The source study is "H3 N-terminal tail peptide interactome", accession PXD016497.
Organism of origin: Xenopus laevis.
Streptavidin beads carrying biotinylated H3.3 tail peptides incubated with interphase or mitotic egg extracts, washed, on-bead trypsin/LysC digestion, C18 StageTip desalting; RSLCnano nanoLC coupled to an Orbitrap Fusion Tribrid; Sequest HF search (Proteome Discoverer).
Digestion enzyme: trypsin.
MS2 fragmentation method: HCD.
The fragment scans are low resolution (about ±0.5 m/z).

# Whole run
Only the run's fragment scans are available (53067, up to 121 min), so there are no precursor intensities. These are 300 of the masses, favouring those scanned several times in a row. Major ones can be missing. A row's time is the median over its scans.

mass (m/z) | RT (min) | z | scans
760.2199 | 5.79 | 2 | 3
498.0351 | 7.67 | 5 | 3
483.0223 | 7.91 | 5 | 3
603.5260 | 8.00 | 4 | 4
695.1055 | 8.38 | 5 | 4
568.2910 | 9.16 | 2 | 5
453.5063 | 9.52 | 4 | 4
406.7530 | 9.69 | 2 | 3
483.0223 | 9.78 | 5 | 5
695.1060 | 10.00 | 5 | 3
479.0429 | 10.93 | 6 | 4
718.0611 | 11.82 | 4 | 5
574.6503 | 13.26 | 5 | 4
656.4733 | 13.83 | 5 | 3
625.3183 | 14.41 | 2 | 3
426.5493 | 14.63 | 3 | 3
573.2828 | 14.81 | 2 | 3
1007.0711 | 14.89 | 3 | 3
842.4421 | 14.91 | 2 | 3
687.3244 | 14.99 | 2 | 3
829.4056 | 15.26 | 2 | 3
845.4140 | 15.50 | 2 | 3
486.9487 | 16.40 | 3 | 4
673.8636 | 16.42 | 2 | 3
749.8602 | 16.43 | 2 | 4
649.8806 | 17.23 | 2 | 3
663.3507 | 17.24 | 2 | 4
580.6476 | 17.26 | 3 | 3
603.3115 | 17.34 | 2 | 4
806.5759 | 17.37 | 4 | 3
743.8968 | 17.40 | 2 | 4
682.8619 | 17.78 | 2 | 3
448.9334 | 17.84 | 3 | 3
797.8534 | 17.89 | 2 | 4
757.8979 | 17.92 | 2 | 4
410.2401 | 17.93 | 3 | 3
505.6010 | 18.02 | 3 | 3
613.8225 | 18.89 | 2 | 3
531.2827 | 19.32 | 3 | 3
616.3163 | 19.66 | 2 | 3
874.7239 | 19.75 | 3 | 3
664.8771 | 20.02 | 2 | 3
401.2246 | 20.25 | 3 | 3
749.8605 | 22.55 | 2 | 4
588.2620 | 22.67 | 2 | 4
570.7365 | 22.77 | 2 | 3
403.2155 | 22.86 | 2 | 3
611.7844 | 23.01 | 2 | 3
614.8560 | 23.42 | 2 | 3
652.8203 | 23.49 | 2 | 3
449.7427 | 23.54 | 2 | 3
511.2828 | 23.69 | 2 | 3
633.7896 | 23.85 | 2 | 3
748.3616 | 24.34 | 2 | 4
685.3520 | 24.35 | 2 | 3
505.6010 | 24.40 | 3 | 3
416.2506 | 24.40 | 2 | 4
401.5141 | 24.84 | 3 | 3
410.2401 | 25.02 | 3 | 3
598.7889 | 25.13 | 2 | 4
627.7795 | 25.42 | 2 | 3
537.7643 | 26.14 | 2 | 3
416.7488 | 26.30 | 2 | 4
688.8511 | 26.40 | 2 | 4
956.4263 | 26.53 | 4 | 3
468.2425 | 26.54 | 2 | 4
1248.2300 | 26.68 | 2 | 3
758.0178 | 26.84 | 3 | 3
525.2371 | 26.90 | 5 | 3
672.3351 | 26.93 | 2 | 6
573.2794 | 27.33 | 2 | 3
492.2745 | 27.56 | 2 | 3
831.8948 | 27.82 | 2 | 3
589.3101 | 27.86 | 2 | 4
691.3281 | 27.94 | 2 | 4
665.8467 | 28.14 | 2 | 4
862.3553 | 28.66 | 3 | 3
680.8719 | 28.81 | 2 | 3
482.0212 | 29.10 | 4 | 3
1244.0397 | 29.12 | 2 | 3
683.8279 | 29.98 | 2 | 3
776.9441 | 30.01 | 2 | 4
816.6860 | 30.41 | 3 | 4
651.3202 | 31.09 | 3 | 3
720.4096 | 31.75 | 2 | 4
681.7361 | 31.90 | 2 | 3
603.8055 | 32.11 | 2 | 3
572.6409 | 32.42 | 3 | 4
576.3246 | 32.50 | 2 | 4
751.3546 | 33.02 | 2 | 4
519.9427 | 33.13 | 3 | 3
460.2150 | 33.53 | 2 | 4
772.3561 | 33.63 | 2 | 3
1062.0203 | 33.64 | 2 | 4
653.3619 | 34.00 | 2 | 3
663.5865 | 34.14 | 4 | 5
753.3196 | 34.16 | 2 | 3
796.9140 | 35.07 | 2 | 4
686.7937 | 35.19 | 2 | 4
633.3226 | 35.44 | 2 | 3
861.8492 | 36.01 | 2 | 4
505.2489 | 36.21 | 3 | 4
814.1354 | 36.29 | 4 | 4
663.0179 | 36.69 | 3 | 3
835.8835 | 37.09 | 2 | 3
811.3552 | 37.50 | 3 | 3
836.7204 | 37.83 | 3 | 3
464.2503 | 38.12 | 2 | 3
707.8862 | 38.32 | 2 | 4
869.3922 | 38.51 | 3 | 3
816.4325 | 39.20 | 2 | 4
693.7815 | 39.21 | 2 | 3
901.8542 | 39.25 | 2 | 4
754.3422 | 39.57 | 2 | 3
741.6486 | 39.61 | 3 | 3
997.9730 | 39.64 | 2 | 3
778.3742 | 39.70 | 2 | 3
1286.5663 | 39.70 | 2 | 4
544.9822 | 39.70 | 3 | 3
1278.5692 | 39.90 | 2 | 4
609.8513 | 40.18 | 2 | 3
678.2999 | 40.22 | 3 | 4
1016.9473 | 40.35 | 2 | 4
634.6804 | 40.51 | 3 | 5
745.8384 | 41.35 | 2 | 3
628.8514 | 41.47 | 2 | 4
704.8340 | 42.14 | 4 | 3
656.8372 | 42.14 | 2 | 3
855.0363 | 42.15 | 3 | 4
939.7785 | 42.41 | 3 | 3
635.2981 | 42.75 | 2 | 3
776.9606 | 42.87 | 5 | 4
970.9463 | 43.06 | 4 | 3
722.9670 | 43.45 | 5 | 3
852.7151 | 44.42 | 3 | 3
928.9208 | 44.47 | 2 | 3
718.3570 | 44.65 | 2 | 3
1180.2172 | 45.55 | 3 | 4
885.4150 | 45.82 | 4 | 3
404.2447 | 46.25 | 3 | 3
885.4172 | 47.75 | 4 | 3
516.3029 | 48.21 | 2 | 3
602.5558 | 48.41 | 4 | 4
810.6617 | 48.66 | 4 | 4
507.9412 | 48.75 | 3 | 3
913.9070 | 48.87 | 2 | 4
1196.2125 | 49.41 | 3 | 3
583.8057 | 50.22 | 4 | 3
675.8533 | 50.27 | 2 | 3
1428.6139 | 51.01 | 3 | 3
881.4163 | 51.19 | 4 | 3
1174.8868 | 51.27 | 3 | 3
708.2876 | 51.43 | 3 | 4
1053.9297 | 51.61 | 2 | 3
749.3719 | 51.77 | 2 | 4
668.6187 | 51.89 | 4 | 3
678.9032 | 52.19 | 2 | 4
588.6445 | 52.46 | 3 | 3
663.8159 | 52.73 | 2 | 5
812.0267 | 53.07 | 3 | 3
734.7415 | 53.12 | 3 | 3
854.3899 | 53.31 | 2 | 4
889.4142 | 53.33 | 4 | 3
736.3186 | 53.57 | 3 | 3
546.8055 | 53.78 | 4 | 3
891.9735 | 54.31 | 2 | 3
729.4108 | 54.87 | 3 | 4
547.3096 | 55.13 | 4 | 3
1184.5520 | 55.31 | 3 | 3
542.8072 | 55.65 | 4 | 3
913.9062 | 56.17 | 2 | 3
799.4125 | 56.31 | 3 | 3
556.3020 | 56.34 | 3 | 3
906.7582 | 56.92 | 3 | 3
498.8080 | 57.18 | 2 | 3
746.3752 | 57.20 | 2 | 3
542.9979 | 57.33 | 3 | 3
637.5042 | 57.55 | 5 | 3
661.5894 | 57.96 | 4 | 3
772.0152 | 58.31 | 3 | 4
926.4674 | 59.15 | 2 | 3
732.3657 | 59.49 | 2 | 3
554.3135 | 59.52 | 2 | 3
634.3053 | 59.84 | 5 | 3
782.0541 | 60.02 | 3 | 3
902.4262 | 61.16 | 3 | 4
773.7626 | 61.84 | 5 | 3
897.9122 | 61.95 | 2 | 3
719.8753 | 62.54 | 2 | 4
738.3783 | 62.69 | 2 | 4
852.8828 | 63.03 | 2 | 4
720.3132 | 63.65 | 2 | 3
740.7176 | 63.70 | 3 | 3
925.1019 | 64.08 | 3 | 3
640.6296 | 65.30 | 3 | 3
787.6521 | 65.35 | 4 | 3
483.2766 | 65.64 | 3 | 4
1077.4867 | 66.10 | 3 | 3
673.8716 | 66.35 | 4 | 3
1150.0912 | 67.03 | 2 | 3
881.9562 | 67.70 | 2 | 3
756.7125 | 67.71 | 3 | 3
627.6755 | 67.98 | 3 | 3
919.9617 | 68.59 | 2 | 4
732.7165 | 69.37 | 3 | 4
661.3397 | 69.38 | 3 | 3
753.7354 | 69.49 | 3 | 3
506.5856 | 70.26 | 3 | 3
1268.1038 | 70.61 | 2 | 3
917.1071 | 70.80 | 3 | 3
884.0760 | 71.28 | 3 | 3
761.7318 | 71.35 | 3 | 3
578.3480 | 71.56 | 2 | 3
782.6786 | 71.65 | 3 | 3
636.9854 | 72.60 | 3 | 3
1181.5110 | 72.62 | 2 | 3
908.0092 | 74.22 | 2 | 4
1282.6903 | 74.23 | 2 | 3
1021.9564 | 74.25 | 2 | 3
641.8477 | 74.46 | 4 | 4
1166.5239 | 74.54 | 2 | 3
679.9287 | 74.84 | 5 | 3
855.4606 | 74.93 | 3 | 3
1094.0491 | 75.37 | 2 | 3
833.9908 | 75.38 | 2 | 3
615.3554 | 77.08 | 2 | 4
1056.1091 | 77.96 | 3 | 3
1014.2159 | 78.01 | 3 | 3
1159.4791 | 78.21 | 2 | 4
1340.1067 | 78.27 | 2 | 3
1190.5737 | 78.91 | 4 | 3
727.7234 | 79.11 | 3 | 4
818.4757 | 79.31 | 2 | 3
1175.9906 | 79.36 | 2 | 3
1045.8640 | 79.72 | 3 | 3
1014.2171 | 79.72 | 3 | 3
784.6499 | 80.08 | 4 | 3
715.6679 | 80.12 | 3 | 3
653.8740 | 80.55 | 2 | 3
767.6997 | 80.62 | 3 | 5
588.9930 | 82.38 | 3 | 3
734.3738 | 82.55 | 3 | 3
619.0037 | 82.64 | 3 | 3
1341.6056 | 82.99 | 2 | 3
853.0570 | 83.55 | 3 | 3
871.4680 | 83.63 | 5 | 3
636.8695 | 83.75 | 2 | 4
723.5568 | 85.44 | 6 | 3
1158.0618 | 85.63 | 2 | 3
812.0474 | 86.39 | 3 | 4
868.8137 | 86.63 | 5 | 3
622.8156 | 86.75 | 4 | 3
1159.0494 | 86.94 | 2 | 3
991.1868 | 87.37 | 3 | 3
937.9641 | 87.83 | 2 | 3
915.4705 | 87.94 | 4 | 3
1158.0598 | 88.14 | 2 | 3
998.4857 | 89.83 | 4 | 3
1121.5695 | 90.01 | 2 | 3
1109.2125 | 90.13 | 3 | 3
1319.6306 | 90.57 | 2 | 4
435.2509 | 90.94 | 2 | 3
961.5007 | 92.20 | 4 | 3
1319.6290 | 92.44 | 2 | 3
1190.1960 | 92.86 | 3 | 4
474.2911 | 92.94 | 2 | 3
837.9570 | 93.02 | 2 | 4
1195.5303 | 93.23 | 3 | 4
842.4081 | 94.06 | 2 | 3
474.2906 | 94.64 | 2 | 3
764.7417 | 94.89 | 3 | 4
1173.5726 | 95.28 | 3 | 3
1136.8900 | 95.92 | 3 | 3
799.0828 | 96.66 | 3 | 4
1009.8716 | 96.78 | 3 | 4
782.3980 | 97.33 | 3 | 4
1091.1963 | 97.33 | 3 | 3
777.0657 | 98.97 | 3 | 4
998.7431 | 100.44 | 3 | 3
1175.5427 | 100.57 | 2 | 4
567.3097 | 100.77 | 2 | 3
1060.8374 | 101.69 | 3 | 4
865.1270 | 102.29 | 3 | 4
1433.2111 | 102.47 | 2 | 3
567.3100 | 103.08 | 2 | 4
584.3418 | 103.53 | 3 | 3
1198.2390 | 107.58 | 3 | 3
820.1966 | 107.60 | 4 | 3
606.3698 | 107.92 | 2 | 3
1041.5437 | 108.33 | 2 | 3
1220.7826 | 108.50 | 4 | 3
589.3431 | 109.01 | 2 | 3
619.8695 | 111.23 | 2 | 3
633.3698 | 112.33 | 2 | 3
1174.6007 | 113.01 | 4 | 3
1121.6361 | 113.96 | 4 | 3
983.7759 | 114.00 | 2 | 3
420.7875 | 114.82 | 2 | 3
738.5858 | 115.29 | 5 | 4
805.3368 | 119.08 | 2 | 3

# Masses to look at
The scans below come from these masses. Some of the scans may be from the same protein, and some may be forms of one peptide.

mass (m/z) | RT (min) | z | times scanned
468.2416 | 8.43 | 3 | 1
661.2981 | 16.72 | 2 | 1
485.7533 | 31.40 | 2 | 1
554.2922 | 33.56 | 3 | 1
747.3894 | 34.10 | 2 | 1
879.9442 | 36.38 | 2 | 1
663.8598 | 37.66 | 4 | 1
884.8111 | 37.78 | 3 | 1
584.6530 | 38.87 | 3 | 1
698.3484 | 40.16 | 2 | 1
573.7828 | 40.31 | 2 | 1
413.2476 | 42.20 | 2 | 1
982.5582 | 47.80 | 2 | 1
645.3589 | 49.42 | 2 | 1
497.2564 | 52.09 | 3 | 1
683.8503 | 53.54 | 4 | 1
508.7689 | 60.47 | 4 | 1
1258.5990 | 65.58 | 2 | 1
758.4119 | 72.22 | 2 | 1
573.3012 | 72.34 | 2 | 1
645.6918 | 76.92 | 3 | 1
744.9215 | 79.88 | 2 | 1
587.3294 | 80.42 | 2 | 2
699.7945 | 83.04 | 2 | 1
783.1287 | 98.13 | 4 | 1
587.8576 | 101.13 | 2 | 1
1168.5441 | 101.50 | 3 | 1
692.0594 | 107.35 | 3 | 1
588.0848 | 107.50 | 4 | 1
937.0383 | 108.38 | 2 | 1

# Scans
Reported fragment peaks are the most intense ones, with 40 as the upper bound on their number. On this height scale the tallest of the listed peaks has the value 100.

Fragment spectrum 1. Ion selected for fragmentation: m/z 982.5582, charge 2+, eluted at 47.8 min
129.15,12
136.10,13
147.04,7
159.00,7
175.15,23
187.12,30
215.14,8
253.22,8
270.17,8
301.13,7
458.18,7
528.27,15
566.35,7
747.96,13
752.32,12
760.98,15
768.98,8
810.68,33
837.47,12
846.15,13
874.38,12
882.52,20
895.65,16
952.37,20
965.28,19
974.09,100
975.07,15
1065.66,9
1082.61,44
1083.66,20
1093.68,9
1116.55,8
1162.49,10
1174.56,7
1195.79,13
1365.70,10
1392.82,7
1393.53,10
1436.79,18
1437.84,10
Assignment: LREEQLLPIYHQVAVR - 99%
Annotated peaks:
1082.61 → y9
810.68 → b13++
175.15 → y1
1083.66 → y9 isotope
882.52 → b7
1436.79 → y12
895.65 → b15++
760.98 → b12++
528.27 → b4
846.15 → b14++
136.10 → immonium Y
1195.79 → y10
752.32 → b6-NH3
1437.84 → y12 isotope
1065.66 → y9-NH3
253.22 → b2-NH3
270.17 → b2
1392.82 → b11

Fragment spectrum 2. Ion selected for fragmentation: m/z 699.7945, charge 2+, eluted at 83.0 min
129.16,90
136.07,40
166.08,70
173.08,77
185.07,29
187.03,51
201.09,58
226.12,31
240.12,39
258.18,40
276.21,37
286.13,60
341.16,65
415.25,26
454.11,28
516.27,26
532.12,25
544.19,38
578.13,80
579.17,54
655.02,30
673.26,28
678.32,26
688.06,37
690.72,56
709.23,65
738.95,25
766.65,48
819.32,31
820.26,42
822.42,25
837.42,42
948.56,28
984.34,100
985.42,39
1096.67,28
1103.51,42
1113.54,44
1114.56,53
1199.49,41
Assignment: DGLEFQMHSGMF - 99%
Annotated peaks:
984.34 → y8
578.13 → y5
173.08 → b2
166.08 → y1
709.23 → y6
286.13 → b3
690.72 → precursor-H2O++
1113.54 → y9
837.42 → y7
258.18 → a3
985.42 → y8 isotope
544.19 → b5-H2O
673.26 → b6-NH3
415.25 → b4

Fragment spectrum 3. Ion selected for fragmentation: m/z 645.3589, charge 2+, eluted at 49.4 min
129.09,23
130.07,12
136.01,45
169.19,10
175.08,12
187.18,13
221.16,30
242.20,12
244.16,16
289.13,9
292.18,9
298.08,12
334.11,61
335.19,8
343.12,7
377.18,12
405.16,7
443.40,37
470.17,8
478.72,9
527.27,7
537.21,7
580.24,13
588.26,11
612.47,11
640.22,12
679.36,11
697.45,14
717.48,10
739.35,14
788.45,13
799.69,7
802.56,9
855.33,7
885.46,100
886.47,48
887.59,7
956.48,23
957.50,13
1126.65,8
Assignment: YGLAPAETAGLVK - 99%
Annotated peaks:
885.46 → y9
334.11 → b3
886.47 → y9 isotope
443.40 → y9++
221.16 → b2
129.09 → y1-H2O
956.48 → y10
957.50 → y10 isotope
788.45 → y8
377.18 → a4
588.26 → y6
717.48 → y7
478.72 → y10++
1126.65 → y12
405.16 → b4

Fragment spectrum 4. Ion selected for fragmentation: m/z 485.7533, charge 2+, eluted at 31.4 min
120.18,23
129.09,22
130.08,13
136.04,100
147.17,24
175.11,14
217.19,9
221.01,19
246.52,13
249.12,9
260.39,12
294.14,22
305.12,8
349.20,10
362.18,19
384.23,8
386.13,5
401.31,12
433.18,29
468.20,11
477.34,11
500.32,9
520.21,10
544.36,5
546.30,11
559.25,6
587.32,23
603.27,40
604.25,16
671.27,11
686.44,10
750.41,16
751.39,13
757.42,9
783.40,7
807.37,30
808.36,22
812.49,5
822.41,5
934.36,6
Assignment: YGFGIAGSAK - 99%
Annotated peaks:
603.27 → y7
807.37 → y9
433.18 → y5
147.17 → y1
120.18 → immonium F
129.09 → y1-H2O
221.01 → b2
362.18 → y4
750.41 → y8
604.25 → y7 isotope
546.30 → y6
520.21 → b5-H2O
217.19 → y5++
305.12 → y3

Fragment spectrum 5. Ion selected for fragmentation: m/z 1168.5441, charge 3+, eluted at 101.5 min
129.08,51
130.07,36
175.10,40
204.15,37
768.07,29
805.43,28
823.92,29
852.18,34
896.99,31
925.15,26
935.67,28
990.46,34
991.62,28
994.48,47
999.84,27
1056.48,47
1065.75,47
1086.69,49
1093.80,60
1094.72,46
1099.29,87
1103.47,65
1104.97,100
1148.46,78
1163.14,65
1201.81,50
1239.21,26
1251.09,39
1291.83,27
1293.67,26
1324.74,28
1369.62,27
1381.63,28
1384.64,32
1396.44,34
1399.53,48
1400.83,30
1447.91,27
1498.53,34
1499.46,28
Assignment: unidentified

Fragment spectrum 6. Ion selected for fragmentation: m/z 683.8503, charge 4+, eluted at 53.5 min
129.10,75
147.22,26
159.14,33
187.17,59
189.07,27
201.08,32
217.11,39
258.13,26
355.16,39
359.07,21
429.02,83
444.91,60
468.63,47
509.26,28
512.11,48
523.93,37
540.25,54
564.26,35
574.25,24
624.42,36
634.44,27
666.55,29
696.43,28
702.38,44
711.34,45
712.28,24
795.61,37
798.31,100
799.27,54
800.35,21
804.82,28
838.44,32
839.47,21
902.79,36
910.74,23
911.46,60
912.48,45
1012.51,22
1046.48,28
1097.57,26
Assignment: TDEGHPFKPLLEKDITLSSDSFQK - 90%
Annotated peaks:
798.31 → y7
129.10 → y1-H2O
911.46 → y8
540.25 → b5
799.27 → y7 isotope
711.34 → y6
217.11 → b2
795.61 → b14-H2O++
624.42 → y5
1046.48 → b19-H2O++ or b19-NH3++
509.26 → y4
804.82 → b14++
189.07 → a2
258.13 → y2-NH3
147.22 → y1
1097.57 → y19++
712.28 → y6 isotope
1012.51 → y9

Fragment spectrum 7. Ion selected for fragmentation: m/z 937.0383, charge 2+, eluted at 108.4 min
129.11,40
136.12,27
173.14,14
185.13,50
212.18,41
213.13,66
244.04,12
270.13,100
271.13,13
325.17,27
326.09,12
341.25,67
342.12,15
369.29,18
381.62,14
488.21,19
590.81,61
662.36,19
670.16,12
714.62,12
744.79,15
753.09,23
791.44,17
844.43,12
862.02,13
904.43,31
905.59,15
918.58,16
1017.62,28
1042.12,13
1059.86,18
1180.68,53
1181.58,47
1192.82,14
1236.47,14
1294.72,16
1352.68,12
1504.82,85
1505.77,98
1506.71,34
Assignment: LVGVPNLYILETIDSVK - 99%
Annotated peaks:
270.13 → b3
1505.77 → y13 isotope
1504.82 → y13
341.25 → a4
213.13 → b2
590.81 → y10++
1180.68 → y10
185.13 → a2
1181.58 → y10 isotope
129.11 → y1-H2O
904.43 → y8
1017.62 → y9
136.12 → immonium Y
753.09 → y13++
662.36 → y6
369.29 → b4
791.44 → y7
1294.72 → b12-H2O
905.59 → y8 isotope

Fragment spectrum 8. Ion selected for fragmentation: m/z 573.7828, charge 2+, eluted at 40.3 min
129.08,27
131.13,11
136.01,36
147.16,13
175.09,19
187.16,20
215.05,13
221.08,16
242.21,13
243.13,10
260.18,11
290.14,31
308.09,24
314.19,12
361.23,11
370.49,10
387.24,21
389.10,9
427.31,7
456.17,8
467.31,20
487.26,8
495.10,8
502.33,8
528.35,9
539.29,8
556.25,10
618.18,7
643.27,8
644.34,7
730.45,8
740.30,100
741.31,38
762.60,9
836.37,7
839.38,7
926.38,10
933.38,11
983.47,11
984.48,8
Assignment: YGSVPSFYAR - 99%
Annotated peaks:
740.30 → y6
741.31 → y6 isotope
290.14 → b3-H2O
308.09 → b3
175.09 → y1
221.08 → b2
983.47 → y9
926.38 → y8
556.25 → y4
389.10 → b4-H2O
539.29 → y4-NH3
984.48 → y9 isotope
643.27 → y5
839.38 → y7

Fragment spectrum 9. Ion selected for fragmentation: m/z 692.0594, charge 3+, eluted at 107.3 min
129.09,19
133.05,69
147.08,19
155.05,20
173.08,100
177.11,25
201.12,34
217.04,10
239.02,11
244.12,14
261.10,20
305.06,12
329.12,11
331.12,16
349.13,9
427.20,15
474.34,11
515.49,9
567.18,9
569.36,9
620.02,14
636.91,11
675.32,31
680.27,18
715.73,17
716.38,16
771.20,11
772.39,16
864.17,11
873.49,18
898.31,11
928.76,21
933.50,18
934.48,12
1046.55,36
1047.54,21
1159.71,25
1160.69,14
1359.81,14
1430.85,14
Assignment: SLQDSLASLILDTKDLTIK - 99%
Annotated peaks:
173.08 → a2
1046.55 → y9
201.12 → b2
1159.71 → y10
928.76 → y17-H2O++
1047.54 → y9 isotope
129.09 → y1-H2O
147.08 → y1
873.49 → y16++
933.50 → y8
680.27 → y12++
715.73 → y13++
772.39 → y14++
427.20 → b4-NH3
1359.81 → y12
1430.85 → y13
1160.69 → y10 isotope
934.48 → y8 isotope
329.12 → b3
474.34 → y4
636.91 → y11++

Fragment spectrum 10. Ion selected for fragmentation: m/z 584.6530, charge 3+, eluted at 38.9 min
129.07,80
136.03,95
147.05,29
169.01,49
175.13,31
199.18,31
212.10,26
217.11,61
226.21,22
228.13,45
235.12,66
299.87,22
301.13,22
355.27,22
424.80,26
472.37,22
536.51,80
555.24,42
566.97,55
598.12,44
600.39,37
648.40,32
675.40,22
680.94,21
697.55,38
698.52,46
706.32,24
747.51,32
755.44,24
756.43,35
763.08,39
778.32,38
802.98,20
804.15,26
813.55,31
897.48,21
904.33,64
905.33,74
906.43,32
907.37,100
Assignment: VQIDHYVSLVHSQVK - 99%
Annotated peaks:
136.03 → immonium Y
129.07 → y1-H2O
228.13 → b2
598.12 → y5
763.08 → y13++
697.55 → y6
756.43 → b6
147.05 → y1
706.32 → y12++
299.87 → y5++ or y8+++
897.48 → y8
680.94 → b12-H2O++

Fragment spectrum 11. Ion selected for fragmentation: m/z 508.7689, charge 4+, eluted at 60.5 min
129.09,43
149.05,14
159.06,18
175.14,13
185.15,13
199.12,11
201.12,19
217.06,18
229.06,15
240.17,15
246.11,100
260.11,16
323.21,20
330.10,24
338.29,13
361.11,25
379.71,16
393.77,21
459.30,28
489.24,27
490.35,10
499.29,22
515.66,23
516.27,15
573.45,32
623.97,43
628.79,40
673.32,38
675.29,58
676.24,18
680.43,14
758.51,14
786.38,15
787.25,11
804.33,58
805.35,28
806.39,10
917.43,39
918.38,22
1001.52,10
Assignment: MQEKGVITDILEWKDAR - 99%
Annotated peaks:
246.11 → y2
675.29 → y5
804.33 → y6
623.97 → y10++
917.43 → y7
673.32 → b6
573.45 → y9++
459.30 → y7++
805.35 → y6 isotope
489.24 → y4
361.11 → y3
515.66 → y8++
499.29 → b4-H2O
918.38 → y7 isotope
393.77 → b7++
676.24 → y5 isotope
159.06 → immonium W
260.11 → b2
229.06 → y2-NH3
786.38 → b7
680.43 → y11++
758.51 → y13++
338.29 → y5++ or y8-H2O+++
175.14 → y1
490.35 → y4 isotope

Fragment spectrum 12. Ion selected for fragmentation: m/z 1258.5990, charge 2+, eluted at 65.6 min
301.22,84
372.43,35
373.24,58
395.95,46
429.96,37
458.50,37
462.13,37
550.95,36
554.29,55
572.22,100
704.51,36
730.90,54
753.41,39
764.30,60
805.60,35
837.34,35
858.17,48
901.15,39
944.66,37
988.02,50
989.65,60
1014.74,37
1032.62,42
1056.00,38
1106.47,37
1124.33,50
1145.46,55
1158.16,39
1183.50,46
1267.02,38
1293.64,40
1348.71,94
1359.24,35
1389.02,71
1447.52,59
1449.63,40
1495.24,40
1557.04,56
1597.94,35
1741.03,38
Assignment: ASTSATAVSGSFTSDNTSNPLFTPR - 90%
Annotated peaks:
572.22 → b7-H2O
1348.71 → y12
373.24 → y3
1032.62 → y9
1449.63 → y13
1741.03 → y16

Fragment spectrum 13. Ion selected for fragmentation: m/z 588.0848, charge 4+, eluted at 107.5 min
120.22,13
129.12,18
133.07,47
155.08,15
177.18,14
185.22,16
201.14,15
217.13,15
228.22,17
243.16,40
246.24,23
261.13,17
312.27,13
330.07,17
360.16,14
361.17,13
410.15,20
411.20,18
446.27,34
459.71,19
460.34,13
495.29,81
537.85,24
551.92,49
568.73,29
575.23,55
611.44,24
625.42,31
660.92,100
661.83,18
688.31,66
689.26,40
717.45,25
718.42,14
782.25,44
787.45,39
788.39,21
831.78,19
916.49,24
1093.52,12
Assignment: INDKNPHVAIFALEVLESIVK - 99%
Annotated peaks:
660.92 → b12++
495.29 → b9++
688.31 → y6
575.23 → y5
551.92 → b10++
782.25 → b14++
787.45 → y7
446.27 → y4
625.42 → b11++
717.45 → b13++
916.49 → y8
246.24 → y2
788.39 → y7 isotope
410.15 → b7++
831.78 → b15++
459.71 → b8++
129.12 → y1-H2O
228.22 → b2 or y2-H2O
1093.52 → b20-NH3++ or b20-H2O++

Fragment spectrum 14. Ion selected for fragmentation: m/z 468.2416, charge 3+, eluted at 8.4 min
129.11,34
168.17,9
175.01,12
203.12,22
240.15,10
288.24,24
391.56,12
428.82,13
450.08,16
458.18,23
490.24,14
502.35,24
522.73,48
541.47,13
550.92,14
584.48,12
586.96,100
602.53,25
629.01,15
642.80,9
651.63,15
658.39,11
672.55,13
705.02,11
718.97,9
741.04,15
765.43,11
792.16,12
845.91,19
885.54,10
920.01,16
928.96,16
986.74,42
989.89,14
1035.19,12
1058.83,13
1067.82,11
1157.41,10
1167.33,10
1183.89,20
Assignment: TEKENPMRELR - 98%
Annotated peaks:
586.96 → y9++
522.73 → y8++
986.74 → b8
602.53 → b5
288.24 → y2
651.63 → y10++
584.48 → b5-H2O

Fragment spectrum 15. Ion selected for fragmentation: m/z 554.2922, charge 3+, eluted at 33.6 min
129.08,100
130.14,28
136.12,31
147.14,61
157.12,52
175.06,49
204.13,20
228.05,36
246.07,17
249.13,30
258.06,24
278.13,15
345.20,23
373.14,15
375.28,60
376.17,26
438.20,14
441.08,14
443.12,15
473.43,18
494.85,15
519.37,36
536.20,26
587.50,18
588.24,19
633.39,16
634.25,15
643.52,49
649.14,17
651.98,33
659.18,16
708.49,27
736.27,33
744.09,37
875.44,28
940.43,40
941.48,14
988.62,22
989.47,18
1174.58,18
Assignment: SSALQWLNKEQTAGK - 99%
Annotated peaks:
129.08 → y1-H2O
147.14 → y1
157.12 → b2-H2O
643.52 → b11++
175.06 → b2
744.09 → y13++
228.05 → b3-H2O
651.98 → y11++
875.44 → y8
708.49 → y12++
376.17 → y4
258.06 → y3-NH3
988.62 → y9
204.13 → y2
588.24 → y10++
1174.58 → y10
246.07 → b3
633.39 → y6
494.85 → y9++
438.20 → y8++

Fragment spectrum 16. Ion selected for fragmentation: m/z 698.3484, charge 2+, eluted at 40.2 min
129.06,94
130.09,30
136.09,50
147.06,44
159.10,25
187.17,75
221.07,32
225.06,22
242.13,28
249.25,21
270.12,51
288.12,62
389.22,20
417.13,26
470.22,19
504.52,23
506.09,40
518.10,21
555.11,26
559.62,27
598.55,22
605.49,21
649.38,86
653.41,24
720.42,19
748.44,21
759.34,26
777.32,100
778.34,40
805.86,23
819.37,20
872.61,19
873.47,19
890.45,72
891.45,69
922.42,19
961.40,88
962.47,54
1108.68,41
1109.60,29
Assignment: DATFALGTTHSFK - 99%
Annotated peaks:
777.32 → y7
129.06 → y1-H2O
961.40 → y9
187.17 → b2
890.45 → y8
288.12 → b3
962.47 → y9 isotope
270.12 → b3-H2O
147.06 → y1
1108.68 → y10
778.34 → y7 isotope
506.09 → b5
1109.60 → y10 isotope
417.13 → b4-H2O
555.11 → y10++
759.34 → b8-H2O or y7-H2O
159.10 → a2
518.10 → y4
605.49 → y11++
389.22 → y7++
720.42 → y6

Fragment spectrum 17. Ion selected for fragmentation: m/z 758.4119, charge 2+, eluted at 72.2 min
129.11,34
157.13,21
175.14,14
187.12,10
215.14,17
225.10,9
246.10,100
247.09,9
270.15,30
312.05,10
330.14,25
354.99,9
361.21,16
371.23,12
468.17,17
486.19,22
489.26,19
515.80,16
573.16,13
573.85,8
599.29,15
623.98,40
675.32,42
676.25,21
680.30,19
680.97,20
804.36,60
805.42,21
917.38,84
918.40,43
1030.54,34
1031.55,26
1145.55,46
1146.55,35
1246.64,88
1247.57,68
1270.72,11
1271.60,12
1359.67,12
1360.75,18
Compared with scan 11, this peptide measures about 516.24 Da lighter. The peaks in common include that scan's y4, y5, y6, y7, y8++, y9++, y10++ and y11++. Moved by the same mass: that scan's b6 to 157.13 (b2 here), b7 to 270.15 (b3 here).
Assignment: GVITDILEWKDAR - 99%
Annotated peaks:
246.10 → y2
1246.64 → y10
917.38 → y7
1247.57 → y10 isotope
804.36 → y6
1145.55 → y9
918.40 → y7 isotope
675.32 → y5
623.98 → y10++
1146.55 → y9 isotope
1030.54 → y8
129.11 → a2
270.15 → b3
1031.55 → y8 isotope
486.19 → b5
157.13 → b2
676.25 → y5 isotope
805.42 → y6 isotope
489.26 → y4
680.30 → y11++
468.17 → b5-H2O
515.80 → y8++
361.21 → y3
599.29 → b6
175.14 → y1
573.16 → y9++
371.23 → b4
1359.67 → y11
1270.72 → b11

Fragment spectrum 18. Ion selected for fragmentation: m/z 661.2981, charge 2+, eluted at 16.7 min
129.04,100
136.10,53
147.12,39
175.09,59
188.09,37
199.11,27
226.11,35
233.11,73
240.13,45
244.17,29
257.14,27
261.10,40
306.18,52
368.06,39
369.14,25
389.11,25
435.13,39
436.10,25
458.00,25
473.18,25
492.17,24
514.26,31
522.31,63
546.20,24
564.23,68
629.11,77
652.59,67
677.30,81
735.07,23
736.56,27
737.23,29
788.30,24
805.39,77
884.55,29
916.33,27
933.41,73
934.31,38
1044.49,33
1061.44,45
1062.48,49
Assignment: MEQQQLEEMR - 99%
Annotated peaks:
677.30 → y5
805.39 → y6
233.11 → a2
933.41 → y7
564.23 → y4
652.59 → precursor-H2O++
175.09 → y1
306.18 → y2
1061.44 → y8
261.10 → b2
435.13 → y3
934.31 → y7 isotope
916.33 → y7-NH3
389.11 → b3
546.20 → y4-H2O
788.30 → y6-NH3

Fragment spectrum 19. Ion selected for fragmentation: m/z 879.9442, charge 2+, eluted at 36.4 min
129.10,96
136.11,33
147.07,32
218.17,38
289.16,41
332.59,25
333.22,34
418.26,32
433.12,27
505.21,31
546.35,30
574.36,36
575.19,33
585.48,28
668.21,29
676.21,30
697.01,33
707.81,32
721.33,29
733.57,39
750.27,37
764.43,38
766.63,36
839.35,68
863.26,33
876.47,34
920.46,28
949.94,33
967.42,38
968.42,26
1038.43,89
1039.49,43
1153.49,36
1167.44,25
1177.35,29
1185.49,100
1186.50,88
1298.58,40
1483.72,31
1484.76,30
Assignment: KFNALFAQGNYSEAAK - 99%
Annotated peaks:
1185.49 → y11
129.10 → y1-H2O
1038.43 → y10
1186.50 → y11 isotope
839.35 → y8
1039.49 → y10 isotope
289.16 → y3
1298.58 → y12
218.17 → y2
967.42 → y9
574.36 → b5
136.11 → immonium Y
418.26 → y4
147.07 → y1
1483.72 → y14
505.21 → y5
546.35 → a5 or b10++
1484.76 → y14 isotope
676.21 → y13-H2O++
668.21 → y6
721.33 → b6
920.46 → b8
433.12 → a4
968.42 → y9 isotope
1167.44 → y11-H2O

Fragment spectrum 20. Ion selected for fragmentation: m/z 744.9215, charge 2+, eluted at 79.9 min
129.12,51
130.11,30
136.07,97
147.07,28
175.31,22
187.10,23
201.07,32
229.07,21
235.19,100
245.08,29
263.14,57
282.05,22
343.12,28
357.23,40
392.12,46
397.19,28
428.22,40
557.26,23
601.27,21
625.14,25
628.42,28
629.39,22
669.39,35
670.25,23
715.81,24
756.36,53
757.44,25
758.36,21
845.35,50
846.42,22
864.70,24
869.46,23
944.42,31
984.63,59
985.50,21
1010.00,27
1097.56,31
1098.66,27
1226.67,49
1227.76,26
Assignment: VYELDISLQAPLK - 99%
Annotated peaks:
235.19 → a2
136.07 → immonium Y
984.63 → y9
263.14 → b2
756.36 → y7
129.12 → y1-H2O
1226.67 → y11
392.12 → b3
428.22 → y4
357.23 → y3
669.39 → y6
1097.56 → y10
245.08 → b2-H2O
147.07 → y1
1098.66 → y10 isotope
1227.76 → y11 isotope
757.44 → y7 isotope
869.46 → y8
985.50 → y9 isotope

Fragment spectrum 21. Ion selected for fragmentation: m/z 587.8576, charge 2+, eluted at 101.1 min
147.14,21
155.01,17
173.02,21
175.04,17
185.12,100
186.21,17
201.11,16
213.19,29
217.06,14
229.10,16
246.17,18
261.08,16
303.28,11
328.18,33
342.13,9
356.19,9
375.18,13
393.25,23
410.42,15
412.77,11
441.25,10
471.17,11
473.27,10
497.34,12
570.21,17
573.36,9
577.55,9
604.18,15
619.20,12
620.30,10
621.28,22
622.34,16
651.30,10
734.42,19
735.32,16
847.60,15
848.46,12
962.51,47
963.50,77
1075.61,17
Assignment: VLDLIEVFVK - 99%
Annotated peaks:
185.12 → a2
962.51 → y8
328.18 → b3
213.19 → b2
393.25 → y3
621.28 → y5
147.14 → y1
734.42 → y6
246.17 → y2
1075.61 → y9
229.10 → y2-NH3
847.60 → y7
375.18 → y3-H2O
441.25 → b4

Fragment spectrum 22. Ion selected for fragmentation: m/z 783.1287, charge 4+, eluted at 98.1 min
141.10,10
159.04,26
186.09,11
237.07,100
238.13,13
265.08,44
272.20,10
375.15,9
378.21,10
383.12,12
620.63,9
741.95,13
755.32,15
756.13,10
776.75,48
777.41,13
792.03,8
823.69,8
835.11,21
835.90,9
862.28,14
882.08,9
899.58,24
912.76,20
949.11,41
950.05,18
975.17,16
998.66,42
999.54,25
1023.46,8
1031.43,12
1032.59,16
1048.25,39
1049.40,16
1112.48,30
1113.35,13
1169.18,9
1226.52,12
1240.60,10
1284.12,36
Assignment: TYLWDNNQVVVEWLEKHLNEEDEAR - 99%
Annotated peaks:
237.07 → a2
265.08 → b2
998.66 → y16++
949.11 → y15++
1048.25 → y17++
1112.48 → y9
159.04 → immonium W
899.58 → y14++
835.11 → y13++
975.17 → y8
862.28 → y7
1113.35 → y9 isotope
741.95 → y12++ or y18+++
1226.52 → y20++
1240.60 → y10
378.21 → b3
1169.18 → y19++
375.15 → y3

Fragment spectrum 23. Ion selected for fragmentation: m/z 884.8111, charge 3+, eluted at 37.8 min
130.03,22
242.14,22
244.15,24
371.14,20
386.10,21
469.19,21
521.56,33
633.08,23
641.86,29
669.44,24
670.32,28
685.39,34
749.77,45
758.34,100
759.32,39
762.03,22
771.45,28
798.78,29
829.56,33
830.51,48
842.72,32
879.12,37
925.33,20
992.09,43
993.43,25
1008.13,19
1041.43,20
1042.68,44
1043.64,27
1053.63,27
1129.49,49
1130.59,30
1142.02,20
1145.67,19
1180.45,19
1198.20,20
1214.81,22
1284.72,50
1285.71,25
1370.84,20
Assignment: KELQATNQQLQQLGNSINQVNRK - 90%
Annotated peaks:
758.34 → y6
1129.49 → y10
749.77 → y13++
759.32 → y6 isotope
879.12 → precursor-H2O+++
521.56 → b9++
1130.59 → y10 isotope
641.86 → b11++
633.08 → b11-H2O++
130.03 → y1-NH3 or b2++
1370.84 → y12
371.14 → b3
1041.43 → b9
1198.20 → y21++
1142.02 → y20++

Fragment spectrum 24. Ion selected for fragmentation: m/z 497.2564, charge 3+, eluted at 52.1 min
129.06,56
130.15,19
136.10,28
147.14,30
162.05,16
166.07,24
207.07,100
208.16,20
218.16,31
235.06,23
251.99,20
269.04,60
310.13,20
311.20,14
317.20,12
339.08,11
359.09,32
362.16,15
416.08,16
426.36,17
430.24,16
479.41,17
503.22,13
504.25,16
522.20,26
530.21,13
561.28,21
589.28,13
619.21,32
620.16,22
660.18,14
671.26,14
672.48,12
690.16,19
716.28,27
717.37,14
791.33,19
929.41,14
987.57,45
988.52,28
Assignment: SFMHPVTEMLVAK - 99%
Annotated peaks:
207.07 → a2
129.06 → y1-H2O
987.57 → y9
218.16 → y2
147.14 → y1
988.52 → y9 isotope
235.06 → b2
561.28 → y5
251.99 → b4++
690.16 → y6
791.33 → y7
430.24 → y4
929.41 → b8
503.22 → b4
317.20 → y3

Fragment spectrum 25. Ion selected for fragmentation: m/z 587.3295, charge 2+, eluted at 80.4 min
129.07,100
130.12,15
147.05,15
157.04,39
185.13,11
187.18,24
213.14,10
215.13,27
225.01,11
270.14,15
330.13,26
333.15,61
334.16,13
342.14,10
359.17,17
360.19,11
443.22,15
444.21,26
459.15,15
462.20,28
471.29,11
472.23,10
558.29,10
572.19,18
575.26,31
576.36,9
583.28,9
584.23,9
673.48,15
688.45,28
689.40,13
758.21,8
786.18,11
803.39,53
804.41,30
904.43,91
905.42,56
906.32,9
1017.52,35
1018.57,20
Assignment: GVITDILEWK - 50%; GVITDIIEWK - 50%
Annotated peaks under the best match:
129.07 → a2
904.43 → y7
333.15 → y2
905.42 → y7 isotope
803.39 → y6
157.04 → b2
1017.52 → y8
575.26 → y4
804.41 → y6 isotope
688.45 → y5
462.20 → y3
444.21 → y3-H2O
1018.57 → y8 isotope
270.14 → b3
147.05 → y1
689.40 → y5 isotope
558.29 → y4-NH3
576.36 → y4 isotope

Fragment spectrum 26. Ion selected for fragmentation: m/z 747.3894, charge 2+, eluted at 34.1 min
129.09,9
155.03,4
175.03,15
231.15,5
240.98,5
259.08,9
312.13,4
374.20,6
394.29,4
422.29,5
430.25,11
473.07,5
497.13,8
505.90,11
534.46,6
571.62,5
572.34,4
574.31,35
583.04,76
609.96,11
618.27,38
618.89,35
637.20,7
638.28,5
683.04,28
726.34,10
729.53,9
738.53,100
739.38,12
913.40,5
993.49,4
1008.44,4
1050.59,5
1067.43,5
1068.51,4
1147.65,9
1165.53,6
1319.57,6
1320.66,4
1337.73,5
Assignment: unassigned

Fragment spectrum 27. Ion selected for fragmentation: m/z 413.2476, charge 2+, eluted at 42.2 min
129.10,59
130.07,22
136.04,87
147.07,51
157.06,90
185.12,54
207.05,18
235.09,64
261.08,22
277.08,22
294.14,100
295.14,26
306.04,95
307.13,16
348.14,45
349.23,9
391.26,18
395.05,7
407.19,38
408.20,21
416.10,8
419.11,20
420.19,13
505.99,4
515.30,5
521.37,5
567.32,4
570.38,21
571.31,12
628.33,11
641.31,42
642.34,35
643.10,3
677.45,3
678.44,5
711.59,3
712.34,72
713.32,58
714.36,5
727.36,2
Assignment: IAAYLFK - 98%
Annotated peaks:
294.14 → y2
157.06 → a2
136.04 → immonium Y
712.34 → y6
129.10 → y1-H2O
185.12 → b2
147.07 → y1
641.31 → y5
407.19 → y3
277.08 → y2-NH3
570.38 → y4
419.11 → b4

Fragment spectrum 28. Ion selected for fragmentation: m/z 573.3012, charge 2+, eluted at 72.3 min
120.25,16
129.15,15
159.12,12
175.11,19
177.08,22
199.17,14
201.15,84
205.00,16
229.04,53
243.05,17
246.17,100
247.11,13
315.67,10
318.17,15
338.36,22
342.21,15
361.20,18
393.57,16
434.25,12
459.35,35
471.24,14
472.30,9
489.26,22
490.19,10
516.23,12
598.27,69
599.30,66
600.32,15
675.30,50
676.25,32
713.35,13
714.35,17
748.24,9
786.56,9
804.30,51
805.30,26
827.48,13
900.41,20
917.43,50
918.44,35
Relative to scan 17, the neutral mass is about 370.22 Da lighter. Recurring here: scan 17's y1, y2, y3, y4, y5, y6, y7 and y8++. Moved by the same mass: scan 17's b6 to 229.04 (b2 here), b11 to 900.41 (b7 here).
Assignment: DILEWKDAR - 99%
Annotated peaks:
246.17 → y2
201.15 → a2
229.04 → b2
804.30 → y6
917.43 → y7
675.30 → y5
918.44 → y7 isotope
459.35 → y7++
805.30 → y6 isotope
489.26 → y4
338.36 → y5++
900.41 → b7
175.11 → y1
361.20 → y3
342.21 → b3
471.24 → b4
159.12 → immonium W
516.23 → y8++

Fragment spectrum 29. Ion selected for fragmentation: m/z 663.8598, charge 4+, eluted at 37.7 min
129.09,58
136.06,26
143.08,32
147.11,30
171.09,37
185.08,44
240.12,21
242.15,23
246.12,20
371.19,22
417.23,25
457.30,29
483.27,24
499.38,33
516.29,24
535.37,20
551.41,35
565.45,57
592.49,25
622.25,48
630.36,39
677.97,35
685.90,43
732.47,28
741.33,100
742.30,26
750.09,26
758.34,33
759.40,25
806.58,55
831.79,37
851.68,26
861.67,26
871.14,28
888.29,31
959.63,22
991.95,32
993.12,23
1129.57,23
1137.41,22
The same neutral mass as scan 23, in a different charge state and at about the same time. Shared peaks include scan 23's b3, y6, y10 and y13++.
Assignment: KELQATNQQLQQLGNSINQVNRK - 99%
Annotated peaks:
129.09 → y1-H2O
565.45 → y10++
806.58 → y14++
622.25 → y11++
685.90 → y12++
499.38 → b4
758.34 → y6
991.95 → y17++
147.11 → y1
457.30 → b8++
750.09 → y13++
861.67 → y15-H2O++
417.23 → y3
516.29 → y4
1129.57 → y10
1137.41 → b10-NH3
371.19 → b3
240.12 → b2-H2O

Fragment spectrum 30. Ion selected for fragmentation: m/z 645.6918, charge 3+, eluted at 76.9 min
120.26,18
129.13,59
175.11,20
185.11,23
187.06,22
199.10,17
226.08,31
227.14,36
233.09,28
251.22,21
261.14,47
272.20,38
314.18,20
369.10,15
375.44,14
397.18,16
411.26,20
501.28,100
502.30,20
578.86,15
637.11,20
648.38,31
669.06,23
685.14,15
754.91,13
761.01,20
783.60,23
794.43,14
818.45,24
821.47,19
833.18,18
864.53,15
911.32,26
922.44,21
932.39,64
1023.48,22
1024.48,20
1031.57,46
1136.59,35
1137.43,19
Assignment: TGIVDISILTTGMSATARK - 90%
Annotated peaks:
129.13 → y1-H2O
272.20 → b3
1136.59 → y11
669.06 → y13++
1023.48 → y10
922.44 → y9
411.26 → y8++ or y12-H2O+++
821.47 → y8
1137.43 → y11 isotope

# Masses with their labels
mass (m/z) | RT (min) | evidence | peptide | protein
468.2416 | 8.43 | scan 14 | TEKENPMRELR | rpl11.S
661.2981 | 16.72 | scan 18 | MEQQQLEEMR | Proliferation-associated SNF2-like protein (A0A974HBG5)
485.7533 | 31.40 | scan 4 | YGFGIAGSAK | fkbp4.S
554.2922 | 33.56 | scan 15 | SSALQWLNKEQTAGK | lta4h.L
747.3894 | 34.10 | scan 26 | not assigned | -
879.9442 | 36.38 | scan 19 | KFNALFAQGNYSEAAK | cltc.S
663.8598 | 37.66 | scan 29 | KELQATNQQLQQLGNSINQVNRK | nup88.L
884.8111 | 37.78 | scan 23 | KELQATNQQLQQLGNSINQVNRK | nup88.L
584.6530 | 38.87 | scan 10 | VQIDHYVSLVHSQVK | rtn3-a (or a close relative)
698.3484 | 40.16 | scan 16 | DATFALGTTHSFK | lta4h.L
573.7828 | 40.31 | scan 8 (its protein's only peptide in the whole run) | YGSVPSFYAR | galk2.L (rests on one peptide)
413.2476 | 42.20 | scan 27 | IAAYLFK | cltc.S
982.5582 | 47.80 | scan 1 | LREEQLLPIYHQVAVR | acetyl-CoA carboxylase (A0A1L8HZX3)
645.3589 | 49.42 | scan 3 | YGLAPAETAGLVK | plpbp.L
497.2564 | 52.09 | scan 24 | SFMHPVTEMLVAK | lta4h.L
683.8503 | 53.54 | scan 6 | TDEGHPFKPLLEKDITLSSDSFQK | rtn3-a
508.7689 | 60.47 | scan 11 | MQEKGVITDILEWKDAR | acetyl-CoA carboxylase (A0A1L8HZX3)
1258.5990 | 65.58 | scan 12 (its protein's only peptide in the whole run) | ASTSATAVSGSFTSDNTSNPLFTPR | nup42 (rests on one peptide)
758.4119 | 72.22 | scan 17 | GVITDILEWKDAR | acetyl-CoA carboxylase (A0A1L8HZX3)
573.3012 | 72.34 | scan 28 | DILEWKDAR | acetyl-CoA carboxylase (A0A1L8HZX3)
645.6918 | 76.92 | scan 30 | TGIVDISILTTGMSATARK | mcm4-b (or a close relative)
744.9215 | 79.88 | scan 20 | VYELDISLQAPLK | nufip2.L
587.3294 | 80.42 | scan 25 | GVITDILEWK (I or L uncertain) | acetyl-CoA carboxylase (A0A1L8HZX3)
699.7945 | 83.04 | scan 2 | DGLEFQMHSGMF | arl6ip4
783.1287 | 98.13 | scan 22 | TYLWDNNQVVVEWLEKHLNEEDEAR | acetyl-CoA carboxylase (A0A1L8HZX3)
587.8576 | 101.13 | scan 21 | VLDLIEVFVK | mybbp1a.L
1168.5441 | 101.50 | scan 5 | not assigned | -
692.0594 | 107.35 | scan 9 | SLQDSLASLILDTKDLTIK | lta4h.L
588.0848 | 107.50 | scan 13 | INDKNPHVAIFALEVLESIVK | hgs.L
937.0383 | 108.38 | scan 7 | LVGVPNLYILETIDSVK | plpbp.L

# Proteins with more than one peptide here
- Scans 1, 11, 17, 22, 25 and 28: 6 peptides of acetyl-CoA carboxylase (LOC108715603, A0A1L8HZX3). These scans cover residues 2249-2264, 2275-2291 and 2340-2364 of its 2426 residues.
- Scans 3 and 7: 2 peptides of Pyridoxal phosphate homeostasis protein (plpbp.L, A2VD65). These scans cover residues 97-113 and 146-158 of its 261 residues.
- Scans 6 and 10: 2 peptides of Reticulon-3-A (rtn3-a, Q5J6M8). These scans cover residues 88-111 and 181-195 of its 214 residues. 1 of the peptides could also come from a close relative.
- Scans 9, 15, 16 and 24: 4 peptides of Leukotriene A-4 hydrolase (lta4h.L, Q6IP81). These scans cover residues 41-59, 67-79, 109-123 and 590-602 of its 609 residues.
- Scans 19 and 27: 2 peptides of Clathrin heavy chain (cltc.S, A0A8J1MF51). These scans cover residues 368-383 and 1511-1517 of its 1683 residues.